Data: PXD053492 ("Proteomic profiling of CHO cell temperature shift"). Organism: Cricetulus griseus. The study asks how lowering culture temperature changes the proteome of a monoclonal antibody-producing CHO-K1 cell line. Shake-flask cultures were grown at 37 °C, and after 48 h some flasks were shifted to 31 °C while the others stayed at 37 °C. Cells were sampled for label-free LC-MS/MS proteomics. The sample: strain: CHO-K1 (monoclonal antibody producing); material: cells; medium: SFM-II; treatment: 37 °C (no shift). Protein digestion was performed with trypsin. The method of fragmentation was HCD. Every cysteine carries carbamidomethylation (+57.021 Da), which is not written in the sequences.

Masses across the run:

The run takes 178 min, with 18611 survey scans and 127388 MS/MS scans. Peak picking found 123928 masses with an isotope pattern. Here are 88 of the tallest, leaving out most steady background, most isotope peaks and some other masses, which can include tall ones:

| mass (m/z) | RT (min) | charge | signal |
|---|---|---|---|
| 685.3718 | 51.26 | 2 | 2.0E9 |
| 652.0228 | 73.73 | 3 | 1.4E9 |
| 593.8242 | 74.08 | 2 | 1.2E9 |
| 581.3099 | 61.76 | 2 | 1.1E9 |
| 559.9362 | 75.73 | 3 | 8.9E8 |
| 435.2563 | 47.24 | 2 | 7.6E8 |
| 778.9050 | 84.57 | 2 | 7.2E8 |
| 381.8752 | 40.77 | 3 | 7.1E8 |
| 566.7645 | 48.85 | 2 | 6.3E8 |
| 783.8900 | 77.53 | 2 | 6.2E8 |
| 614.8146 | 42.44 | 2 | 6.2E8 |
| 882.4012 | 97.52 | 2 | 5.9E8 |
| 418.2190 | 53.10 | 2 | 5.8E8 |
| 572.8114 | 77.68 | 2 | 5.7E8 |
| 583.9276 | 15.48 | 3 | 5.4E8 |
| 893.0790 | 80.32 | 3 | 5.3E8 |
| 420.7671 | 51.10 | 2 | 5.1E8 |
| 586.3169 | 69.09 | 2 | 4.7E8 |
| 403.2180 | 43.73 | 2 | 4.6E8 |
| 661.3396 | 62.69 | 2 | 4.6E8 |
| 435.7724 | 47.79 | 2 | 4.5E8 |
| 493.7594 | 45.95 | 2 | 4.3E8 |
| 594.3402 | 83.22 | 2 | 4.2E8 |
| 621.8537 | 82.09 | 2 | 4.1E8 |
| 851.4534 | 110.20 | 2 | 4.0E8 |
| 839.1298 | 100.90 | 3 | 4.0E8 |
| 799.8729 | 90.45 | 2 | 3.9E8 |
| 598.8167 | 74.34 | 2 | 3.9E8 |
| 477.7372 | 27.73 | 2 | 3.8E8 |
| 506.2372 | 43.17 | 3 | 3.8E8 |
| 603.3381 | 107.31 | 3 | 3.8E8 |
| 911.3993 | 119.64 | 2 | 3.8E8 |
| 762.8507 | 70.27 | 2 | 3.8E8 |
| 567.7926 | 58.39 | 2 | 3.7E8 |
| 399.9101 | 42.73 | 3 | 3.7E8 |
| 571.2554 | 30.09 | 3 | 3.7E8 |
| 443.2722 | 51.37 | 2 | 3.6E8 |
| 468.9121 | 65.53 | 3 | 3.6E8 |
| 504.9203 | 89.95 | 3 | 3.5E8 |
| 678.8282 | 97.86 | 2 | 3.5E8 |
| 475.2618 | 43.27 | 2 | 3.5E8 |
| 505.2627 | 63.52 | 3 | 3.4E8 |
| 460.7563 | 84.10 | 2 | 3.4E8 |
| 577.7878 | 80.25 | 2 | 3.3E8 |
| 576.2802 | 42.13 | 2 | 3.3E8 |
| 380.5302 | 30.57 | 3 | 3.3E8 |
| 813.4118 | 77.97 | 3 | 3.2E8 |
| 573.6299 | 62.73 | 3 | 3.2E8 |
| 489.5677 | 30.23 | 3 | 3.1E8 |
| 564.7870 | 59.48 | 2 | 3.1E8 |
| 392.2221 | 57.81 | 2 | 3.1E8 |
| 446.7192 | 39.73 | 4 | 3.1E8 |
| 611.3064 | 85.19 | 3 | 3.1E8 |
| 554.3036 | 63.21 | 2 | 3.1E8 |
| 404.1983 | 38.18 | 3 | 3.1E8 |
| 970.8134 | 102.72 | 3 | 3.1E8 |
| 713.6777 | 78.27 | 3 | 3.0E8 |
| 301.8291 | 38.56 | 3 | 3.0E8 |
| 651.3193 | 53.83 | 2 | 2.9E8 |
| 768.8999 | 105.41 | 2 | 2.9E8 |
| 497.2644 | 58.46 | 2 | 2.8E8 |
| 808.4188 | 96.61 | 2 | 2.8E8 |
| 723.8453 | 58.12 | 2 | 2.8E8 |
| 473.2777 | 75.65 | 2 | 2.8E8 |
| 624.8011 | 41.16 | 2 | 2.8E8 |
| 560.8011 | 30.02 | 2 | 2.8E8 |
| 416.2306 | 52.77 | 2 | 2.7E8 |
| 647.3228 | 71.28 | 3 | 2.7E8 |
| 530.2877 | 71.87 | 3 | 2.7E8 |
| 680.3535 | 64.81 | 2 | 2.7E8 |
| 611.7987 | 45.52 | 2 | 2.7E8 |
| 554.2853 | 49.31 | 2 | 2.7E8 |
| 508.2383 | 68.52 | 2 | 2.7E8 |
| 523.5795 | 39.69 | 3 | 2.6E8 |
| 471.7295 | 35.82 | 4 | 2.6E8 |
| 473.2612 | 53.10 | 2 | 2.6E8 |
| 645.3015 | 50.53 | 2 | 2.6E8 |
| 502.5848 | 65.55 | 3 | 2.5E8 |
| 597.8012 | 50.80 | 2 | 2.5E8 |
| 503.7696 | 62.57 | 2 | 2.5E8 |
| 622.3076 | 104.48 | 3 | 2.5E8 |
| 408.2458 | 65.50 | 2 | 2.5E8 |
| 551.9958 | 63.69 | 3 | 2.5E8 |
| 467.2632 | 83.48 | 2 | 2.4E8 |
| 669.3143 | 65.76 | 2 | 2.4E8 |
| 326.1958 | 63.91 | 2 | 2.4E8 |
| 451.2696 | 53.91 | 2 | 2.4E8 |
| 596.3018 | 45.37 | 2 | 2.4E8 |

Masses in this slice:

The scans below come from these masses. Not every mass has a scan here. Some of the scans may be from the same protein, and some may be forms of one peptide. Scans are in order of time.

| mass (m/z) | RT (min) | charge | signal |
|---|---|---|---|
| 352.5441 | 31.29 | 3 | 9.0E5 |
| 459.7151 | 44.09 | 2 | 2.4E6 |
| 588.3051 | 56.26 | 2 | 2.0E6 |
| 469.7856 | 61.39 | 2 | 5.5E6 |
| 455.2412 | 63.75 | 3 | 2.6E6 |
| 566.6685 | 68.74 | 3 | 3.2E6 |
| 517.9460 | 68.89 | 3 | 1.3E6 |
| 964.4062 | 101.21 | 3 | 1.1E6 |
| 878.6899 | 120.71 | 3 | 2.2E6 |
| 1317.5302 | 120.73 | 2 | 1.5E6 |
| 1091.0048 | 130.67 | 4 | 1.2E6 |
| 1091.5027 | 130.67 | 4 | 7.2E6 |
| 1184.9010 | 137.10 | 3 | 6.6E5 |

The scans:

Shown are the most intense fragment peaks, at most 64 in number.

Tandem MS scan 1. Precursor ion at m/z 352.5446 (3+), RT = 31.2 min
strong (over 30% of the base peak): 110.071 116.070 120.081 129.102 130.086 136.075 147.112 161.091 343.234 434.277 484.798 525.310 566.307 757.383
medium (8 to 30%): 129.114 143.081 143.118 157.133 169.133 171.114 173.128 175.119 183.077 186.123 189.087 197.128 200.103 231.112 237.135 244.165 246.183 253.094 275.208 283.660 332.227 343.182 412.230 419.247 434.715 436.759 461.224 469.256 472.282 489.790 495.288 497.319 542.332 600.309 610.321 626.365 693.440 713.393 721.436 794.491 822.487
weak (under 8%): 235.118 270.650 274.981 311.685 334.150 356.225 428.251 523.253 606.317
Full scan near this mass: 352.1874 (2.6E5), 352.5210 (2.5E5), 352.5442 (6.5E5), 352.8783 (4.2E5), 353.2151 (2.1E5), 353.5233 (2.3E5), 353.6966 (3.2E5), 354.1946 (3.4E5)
Fragment ions: 147.112 y1, 246.183 y2, 343.234 y3, 434.277 y8++, 484.798 y9++, 189.087 b2, 600.309 b6, 713.393 b7, 129.102 y1-H2O, 130.086 y1-NH3, 161.091 a2, 412.230 int. SRPA, 129.114 immonium R
Proposed peptides:
- STSRPALPVK (confidence 0.99)
From: SUZ RNA-binding domain-containing (Szrd1, A0A8C2QN03)

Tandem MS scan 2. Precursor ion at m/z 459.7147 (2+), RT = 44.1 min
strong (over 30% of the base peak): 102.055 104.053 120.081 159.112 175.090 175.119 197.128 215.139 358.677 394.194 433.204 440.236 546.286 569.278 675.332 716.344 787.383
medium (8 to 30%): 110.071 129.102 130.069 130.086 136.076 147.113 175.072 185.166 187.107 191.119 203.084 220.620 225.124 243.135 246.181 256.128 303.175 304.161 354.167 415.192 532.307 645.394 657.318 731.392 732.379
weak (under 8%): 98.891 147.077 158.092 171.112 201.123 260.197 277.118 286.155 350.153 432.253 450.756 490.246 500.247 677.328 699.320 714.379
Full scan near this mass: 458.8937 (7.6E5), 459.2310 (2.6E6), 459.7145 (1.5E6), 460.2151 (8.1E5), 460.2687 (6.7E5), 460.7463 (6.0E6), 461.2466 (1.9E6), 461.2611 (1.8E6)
Fragment ions: 175.119 y1, 303.175 y2, 440.236 y3, 569.278 y4, 716.344 y5, 358.677 y5++, 787.383 y6, 394.194 y6++, 203.084 b2, 350.153 b3, 158.092 y1-NH3, 699.320 y5-NH3, 175.090 a2, 277.118 int. FE, 102.055 immonium E, 104.053 immonium M, 110.071 immonium H, 120.081 immonium F
Proposed peptides:
- MAFEHQR (confidence 0.99)
From: Neutral alpha-glucosidase AB (Ganab, A0A8C2MU62)

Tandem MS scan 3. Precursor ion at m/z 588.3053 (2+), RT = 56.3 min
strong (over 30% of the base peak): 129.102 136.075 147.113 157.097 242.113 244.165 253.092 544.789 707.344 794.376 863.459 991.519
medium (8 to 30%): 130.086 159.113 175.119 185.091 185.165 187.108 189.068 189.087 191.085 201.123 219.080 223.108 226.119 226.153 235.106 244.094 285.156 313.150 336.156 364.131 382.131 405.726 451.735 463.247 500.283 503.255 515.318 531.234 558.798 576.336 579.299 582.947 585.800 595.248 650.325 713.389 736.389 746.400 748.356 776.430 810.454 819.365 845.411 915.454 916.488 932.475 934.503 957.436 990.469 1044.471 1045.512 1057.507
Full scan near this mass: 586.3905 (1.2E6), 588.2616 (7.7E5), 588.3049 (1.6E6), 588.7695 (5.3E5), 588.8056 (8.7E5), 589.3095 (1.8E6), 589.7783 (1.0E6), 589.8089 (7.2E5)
Fragment ions: 147.113 y1, 244.165 y2, 515.318 y5, 776.430 y7, 863.459 y8, 934.503 y9, 991.519 y10, 544.789 y11++, 185.091 b2, 242.113 b3, 313.150 b4, 819.365 b9, 129.102 y1-H2O, 130.086 y1-NH3, 226.153 y2-H2O, 916.488 y9-H2O, 157.097 a2, 285.156 a4, 579.299 precursor-H2O++, 226.119 int. PGA
Proposed peptides:
- SPGASNFSALPK (confidence 0.99)
From: Ubiquitin carboxyl-terminal hydrolase (Usp15, A0A061IRA2)
Further peaks fit a co-eluting peptide: MSYSGFAAEGR (2+), giving 175.119 y1, 219.080 b2, 503.255 y5, 650.325 y6, 707.344 y7, 794.376 y8, 957.436 y9, 1044.471 y10

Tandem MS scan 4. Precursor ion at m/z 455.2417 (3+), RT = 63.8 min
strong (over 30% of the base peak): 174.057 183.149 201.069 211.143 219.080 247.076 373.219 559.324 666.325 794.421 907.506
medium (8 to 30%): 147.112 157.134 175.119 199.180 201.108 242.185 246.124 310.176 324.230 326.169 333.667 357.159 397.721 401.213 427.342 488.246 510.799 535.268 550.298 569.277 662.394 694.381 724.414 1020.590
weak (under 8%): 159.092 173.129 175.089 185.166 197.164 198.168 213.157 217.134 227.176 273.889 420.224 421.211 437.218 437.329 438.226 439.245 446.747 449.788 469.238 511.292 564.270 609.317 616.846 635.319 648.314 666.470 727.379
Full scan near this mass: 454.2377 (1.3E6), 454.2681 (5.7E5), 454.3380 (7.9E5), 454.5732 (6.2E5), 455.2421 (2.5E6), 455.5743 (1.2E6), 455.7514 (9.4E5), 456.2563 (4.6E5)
Fragment ions: 147.112 y1, 310.176 y2, 438.226 y3, 569.277 y4, 666.325 y5, 333.667 y5++, 794.421 y6, 397.721 y6++, 907.506 y7, 1020.590 y8, 510.799 y8++, 559.324 y9++, 373.219 y9+++, 616.846 y10++, 247.076 b2, 609.317 b10++, 420.224 y3-H2O, 421.211 y3-NH3, 219.080 a2, 183.149 int. PL-CO, 199.180 int. LI-CO, 211.143 int. PL, 227.176 int. LI, 242.185 int. IK, 324.230 int. PLI, 326.169 int. DPL, 357.159 int. PMQ
Proposed peptides:
- MDPLIKPMQYK (confidence 0.99)
From: Ubiquitin carboxyl-terminal hydrolase (Usp15, A0A061IRA2)

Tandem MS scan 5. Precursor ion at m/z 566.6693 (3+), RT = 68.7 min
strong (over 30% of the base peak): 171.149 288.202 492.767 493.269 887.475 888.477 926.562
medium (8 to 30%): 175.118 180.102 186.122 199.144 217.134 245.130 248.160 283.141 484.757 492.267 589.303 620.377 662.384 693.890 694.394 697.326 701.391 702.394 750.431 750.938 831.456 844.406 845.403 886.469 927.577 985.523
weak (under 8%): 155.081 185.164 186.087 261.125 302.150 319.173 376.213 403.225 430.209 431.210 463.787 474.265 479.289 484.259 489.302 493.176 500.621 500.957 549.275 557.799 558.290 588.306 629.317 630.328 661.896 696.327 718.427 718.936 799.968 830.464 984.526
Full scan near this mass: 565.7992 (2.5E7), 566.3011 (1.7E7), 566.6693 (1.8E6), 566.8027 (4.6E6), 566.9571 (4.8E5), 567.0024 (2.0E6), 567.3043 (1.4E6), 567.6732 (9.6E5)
Fragment ions: 248.160 y2, 376.213 y3, 489.302 y4, 926.562 y9, 463.787 y9++, 620.377 y13++, 693.890 y14++, 750.431 y15++, 500.621 y15+++, 799.968 y16++, 199.144 b2, 661.896 b14++, 180.102 y3-NH3++, 171.149 a2, 500.957 y15+++ isotope, 694.394 y14++ isotope, 750.938 y15++ isotope
Proposed peptides:
- VVIM[Oxidation]GAGKPAAVVLQTK (confidence 0.99)
From: Neutral alpha-glucosidase AB (Ganab, A0A8C2MU62)
Further peaks fit a co-eluting peptide: FPGQLNADLR (2+), giving 175.118 y1, 245.130 b2, 288.202 y2, 302.150 b3, 430.209 b4, 474.265 y4, 588.306 y5, 701.391 y6, 886.469 y8

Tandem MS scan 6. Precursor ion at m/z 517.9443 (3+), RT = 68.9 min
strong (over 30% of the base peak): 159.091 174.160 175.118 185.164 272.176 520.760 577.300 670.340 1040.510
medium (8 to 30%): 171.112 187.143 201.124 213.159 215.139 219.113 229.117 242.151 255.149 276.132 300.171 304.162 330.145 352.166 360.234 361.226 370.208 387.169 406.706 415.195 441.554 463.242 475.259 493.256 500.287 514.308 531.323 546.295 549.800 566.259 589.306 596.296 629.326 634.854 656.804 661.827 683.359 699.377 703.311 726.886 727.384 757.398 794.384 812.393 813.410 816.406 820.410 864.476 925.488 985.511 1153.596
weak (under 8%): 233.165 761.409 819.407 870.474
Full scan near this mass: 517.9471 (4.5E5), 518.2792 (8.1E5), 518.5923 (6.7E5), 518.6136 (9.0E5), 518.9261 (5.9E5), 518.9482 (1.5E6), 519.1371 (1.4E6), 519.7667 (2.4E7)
Fragment ions: 175.118 y1, 360.234 y3, 475.259 y4, 546.295 y5, 683.359 y6, 812.393 y7, 406.706 y7++, 925.488 y8, 463.242 y8++, 1040.510 y9, 520.760 y9++, 1153.596 y10, 577.300 y10++, 670.340 y11++, 726.886 y12++, 213.159 b2, 794.384 y7-H2O, 661.827 y11-NH3++, 185.164 a2, 201.124 int. LD-CO, 229.117 int. LD, 272.176 int. IW-CO, 300.171 int. IW, 415.195 int. WLD, 159.091 immonium W, 727.384 y12++ isotope
Proposed peptides:
- VIWLDIEHADGKR (confidence 0.99)
From: Neutral alpha-glucosidase AB (Ganab, A0A8C2MU62)

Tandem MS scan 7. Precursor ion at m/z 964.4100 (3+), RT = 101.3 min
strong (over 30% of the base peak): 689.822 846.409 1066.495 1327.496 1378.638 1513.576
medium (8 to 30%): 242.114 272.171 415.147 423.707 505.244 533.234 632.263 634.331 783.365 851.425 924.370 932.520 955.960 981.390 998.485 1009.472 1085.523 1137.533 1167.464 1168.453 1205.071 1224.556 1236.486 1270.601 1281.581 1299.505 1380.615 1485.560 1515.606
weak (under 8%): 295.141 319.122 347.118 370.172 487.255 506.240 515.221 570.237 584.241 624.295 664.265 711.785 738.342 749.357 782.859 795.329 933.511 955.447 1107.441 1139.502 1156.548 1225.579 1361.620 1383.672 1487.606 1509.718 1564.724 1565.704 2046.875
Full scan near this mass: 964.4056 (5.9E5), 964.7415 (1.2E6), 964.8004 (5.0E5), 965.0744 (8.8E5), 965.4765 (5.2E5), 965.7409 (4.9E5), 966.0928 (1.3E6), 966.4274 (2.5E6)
Fragment ions: 272.171 y2, 487.255 y4, 634.331 y5, 749.357 y6, 846.409 y7, 423.707 y7++, 1009.472 y8, 505.244 y8++, 1066.495 y9, 1137.533 y10, 1224.556 y11, 1281.581 y12, 1378.638 y13, 689.822 y13++, 1564.724 y14, 782.859 y14++, 632.263 b6, 795.329 b7, 924.370 b8, 981.390 b9, 1167.464 b10, 584.241 b10++, 1327.496 b11, 1513.576 b12, 1361.620 y13-NH3, 1299.505 a11, 242.114 int. PGS, 319.122 int. WC-CO, 347.118 int. WC, 370.172 int. PGSAG, 533.234 int. PGSAGY, 783.365 y14++ isotope
Proposed peptides:
- TRDGSDYEGWCWPGSAGYPDFTNPR (confidence 0.99)
From: Neutral alpha-glucosidase AB (Ganab, A0A8C2MU62)

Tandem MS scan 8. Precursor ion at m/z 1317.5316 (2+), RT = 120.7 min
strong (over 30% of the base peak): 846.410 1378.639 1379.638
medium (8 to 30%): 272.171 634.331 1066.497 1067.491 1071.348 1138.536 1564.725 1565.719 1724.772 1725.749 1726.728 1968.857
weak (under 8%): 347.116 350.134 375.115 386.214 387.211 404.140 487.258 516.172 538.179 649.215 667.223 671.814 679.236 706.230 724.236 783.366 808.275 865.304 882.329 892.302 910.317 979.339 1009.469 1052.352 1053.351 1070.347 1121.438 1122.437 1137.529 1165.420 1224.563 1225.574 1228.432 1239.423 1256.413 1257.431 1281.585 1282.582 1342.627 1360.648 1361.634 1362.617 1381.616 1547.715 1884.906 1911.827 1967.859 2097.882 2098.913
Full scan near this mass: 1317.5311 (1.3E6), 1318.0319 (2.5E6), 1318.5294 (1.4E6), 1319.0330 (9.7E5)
Against scan 7, this peptide measures about 257.16 Da lighter. Recurring here: that scan's y7, y8, y9, y10, y11, y12, y13 and y14. Moved by the same mass: scan 7's b7 to 538.179 (b5 here), b8 to 667.223 (b6 here), b9 to 724.236 (b7 here), b10 to 910.317 (b8 here), b11 to 1070.347 (b9 here).
Fragment ions: 272.171 y2, 386.214 y3, 487.258 y4, 634.331 y5, 846.410 y7, 1009.469 y8, 1066.497 y9, 1137.529 y10, 1224.563 y11, 1281.585 y12, 1378.639 y13, 1564.725 y14, 1724.772 y15, 1967.859 y17, 375.115 b4, 538.179 b5, 667.223 b6, 724.236 b7, 910.317 b8, 1070.347 b9, 1256.413 b10, 1360.648 y13-H2O, 1547.715 y14-NH3, 649.215 b6-H2O, 706.230 b7-H2O, 892.302 b8-H2O, 1052.352 b9-H2O, 882.329 a8, 1228.432 a10, 347.116 int. WC, 350.134 int. YEG, 404.140 int. GWC, 1053.351 b9-H2O isotope, 1067.491 y9 isotope, 1071.348 b9 isotope, 1138.536 y10 isotope, 1225.574 y11 isotope, 1282.582 y12 isotope, 1379.638 y13 isotope, 1565.719 y14 isotope
Proposed peptides:
- DGSDYEGWCWPGSAGYPDFTNPR (confidence 0.99)
From: Neutral alpha-glucosidase AB (Ganab, A0A8C2MU62)

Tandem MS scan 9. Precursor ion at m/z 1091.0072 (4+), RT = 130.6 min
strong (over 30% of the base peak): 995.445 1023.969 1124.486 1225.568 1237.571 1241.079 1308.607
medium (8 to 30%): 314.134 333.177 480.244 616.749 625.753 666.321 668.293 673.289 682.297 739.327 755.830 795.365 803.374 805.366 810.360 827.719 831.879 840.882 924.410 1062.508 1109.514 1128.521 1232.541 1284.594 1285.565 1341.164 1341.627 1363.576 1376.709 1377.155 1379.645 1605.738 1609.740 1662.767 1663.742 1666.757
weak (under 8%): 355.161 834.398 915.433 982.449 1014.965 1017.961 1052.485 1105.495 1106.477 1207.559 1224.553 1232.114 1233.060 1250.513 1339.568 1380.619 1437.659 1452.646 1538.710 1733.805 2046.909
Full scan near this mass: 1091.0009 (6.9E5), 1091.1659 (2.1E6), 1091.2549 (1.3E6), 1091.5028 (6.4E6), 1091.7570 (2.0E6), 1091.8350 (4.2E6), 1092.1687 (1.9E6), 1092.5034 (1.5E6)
Fragment ions: 915.433 y7, 1052.485 y8, 1109.514 y9, 1224.553 y10, 1339.568 y11, 1452.646 y12, 1128.521 y20++, 795.365 y21+++, 1241.079 y22++, 827.719 y22+++, 1284.594 y23++, 1250.513 b11, 625.753 b11++, 1363.576 b12, 682.297 b12++, 755.830 b13++, 1609.740 b14, 805.366 b14++, 840.882 b15++, 1232.541 y22-NH3++, 616.749 b11-H2O++, 673.289 b12-H2O++, 1662.767 b15-H2O, 1663.742 b15-NH3, 831.879 b15-H2O++
Proposed peptides:
- SSDCMKDDPLTLFVALSPQGTAQGELFLDDGHSFNYQTR (confidence 0.90)
From: Neutral alpha-glucosidase AB (Ganab, A0A8C2MU62)
Further peaks fit a co-eluting peptide: KSDLFQDDLYPDTAGPEAALEAEEWFEGK (3+), giving 333.177 y3, 480.244 y4, 666.321 y5, 834.398 b7, 924.410 y7, 995.445 y8, 1062.508 b9, 1124.486 y9, 1225.568 b10, 1237.571 y10, 1308.607 y11, 1379.645 y12, 1437.659 b12, 1538.710 b13, 1605.738 y14, 1666.757 b15, 1733.805 y16

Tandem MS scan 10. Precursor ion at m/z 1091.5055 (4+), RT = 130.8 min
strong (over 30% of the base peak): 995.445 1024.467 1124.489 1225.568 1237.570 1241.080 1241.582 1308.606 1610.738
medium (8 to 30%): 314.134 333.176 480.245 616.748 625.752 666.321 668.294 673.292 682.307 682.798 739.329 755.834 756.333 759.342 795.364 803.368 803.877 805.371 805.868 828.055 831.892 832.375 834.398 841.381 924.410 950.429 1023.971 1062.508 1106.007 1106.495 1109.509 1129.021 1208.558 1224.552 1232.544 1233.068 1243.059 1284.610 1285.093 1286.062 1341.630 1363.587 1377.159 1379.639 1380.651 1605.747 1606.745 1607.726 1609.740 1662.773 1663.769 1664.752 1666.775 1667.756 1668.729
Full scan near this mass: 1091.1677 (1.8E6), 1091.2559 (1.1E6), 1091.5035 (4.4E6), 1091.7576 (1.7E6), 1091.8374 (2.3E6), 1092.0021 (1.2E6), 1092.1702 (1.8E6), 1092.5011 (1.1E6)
Fragment ions: 1109.509 y9, 1224.552 y10, 1129.021 y20++, 1241.582 y22++, 828.055 y22+++, 1285.093 y23++, 1341.630 y24++, 1377.159 y25++, 625.752 b11++, 1363.587 b12, 682.307 b12++, 755.834 b13++, 1609.740 b14, 805.371 b14++, 1233.068 y22-NH3++, 616.748 b11-H2O++, 673.292 b12-H2O++, 1662.773 b15-H2O, 1663.769 b15-NH3, 831.892 b15-H2O++, 832.375 b15-NH3++, 756.333 b13++ isotope, 805.868 b14++ isotope, 1610.738 b14 isotope
Proposed peptides:
- SSDCMKDDPLTLFVALSPQGTAQ[Deamidated]GELFLDDGHSFNYQTR isolated at M+1 (confidence 0.45)
- SSDCMKDDPLTLFVALSPQGTAQGELFLDDGHSFN[Deamidated]YQTR isolated at M+1 (confidence 0.25)
- SSDCMKDDPLTLFVALSPQGTAQGELFLDDGHSFNYQ[Deamidated]TR isolated at M+1 (confidence 0.05)
- SSDCMKDDPLTLFVALSPQGTAQGELFLDDGHSFNYQTR isolated at M+2 (confidence 0.05)
A deamidated peptide is hard to tell from a heavier isotope of the unmodified one.
From: Neutral alpha-glucosidase AB (Ganab, A0A8C2MU62)

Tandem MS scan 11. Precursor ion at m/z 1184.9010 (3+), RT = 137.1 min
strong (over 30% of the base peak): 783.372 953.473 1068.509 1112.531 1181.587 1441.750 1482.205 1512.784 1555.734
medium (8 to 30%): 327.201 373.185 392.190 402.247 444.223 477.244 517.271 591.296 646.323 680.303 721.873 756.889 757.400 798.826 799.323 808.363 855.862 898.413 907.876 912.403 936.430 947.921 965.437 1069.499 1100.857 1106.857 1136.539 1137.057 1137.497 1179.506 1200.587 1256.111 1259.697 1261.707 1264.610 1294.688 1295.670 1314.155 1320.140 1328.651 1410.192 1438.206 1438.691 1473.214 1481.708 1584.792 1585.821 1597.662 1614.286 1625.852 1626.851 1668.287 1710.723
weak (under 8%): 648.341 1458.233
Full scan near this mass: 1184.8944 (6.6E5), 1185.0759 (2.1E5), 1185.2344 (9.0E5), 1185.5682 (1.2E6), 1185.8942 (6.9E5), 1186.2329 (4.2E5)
Fragment ions: 402.247 y3, 517.271 y4, 646.323 y5, 783.372 y6, 392.190 y6++, 953.473 y8, 477.244 y8++, 1068.509 y9, 1181.587 y10, 1294.688 y11, 1441.750 y12, 1512.784 y13, 756.889 y13++, 1625.852 y14, 1438.206 y24++, 1481.708 y25++, 444.223 b4, 591.296 b5, 898.413 b8, 1473.214 y25-NH3++, 1137.497 b10-NH3, 373.185 int. PQF, 680.303 int. PQFSGY, 1482.205 y25++ isotope, 1626.851 y14 isotope
Proposed peptides:
- FAPQFSGYQQQDCQELLAFLLDGLHEDLNR (confidence 0.99)
From: Ubiquitin carboxyl-terminal hydrolase (Usp15, A0A061IRA2)

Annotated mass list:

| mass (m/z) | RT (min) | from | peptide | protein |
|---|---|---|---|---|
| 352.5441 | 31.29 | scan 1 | STSRPALPVK | Szrd1 |
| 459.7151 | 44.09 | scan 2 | MAFEHQR | Ganab |
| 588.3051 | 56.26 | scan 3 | SPGASNFSALPK | Usp15 |
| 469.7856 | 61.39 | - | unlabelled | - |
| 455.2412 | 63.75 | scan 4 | MDPLIKPMQYK | Usp15 |
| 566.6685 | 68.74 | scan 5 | VVIM[Oxidation]GAGKPAAVVLQTK | Ganab |
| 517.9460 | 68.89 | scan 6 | VIWLDIEHADGKR | Ganab |
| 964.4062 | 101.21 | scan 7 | TRDGSDYEGWCWPGSAGYPDFTNPR | Ganab |
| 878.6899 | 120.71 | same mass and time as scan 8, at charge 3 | DGSDYEGWCWPGSAGYPDFTNPR | Ganab |
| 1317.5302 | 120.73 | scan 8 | DGSDYEGWCWPGSAGYPDFTNPR | Ganab |
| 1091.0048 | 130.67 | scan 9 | SSDCMKDDPLTLFVALSPQGTAQGELFLDDGHSFNYQTR | Ganab |
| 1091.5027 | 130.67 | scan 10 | SSDCMKDDPLTLFVALSPQGTAQ[Deamidated]GELFLDDGHSFNYQTR isolated at M+1 (uncertain) | Ganab |
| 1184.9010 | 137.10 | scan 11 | FAPQFSGYQQQDCQELLAFLLDGLHEDLNR | Usp15 |

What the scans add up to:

- Scans 2, 5, 6, 7, 8, 9 and 10: 6 peptides of Neutral alpha-glucosidase AB (Ganab, A0A8C2MU62). These scans cover residues 176-182, 447-459, 514-538, 841-879 and 914-930 of its 966 residues.
- Scans 3, 4 and 11: 3 peptides of Ubiquitin carboxyl-terminal hydrolase (Usp15, A0A061IRA2). These scans cover residues 229-240, 369-398 and 483-493 of its 981 residues.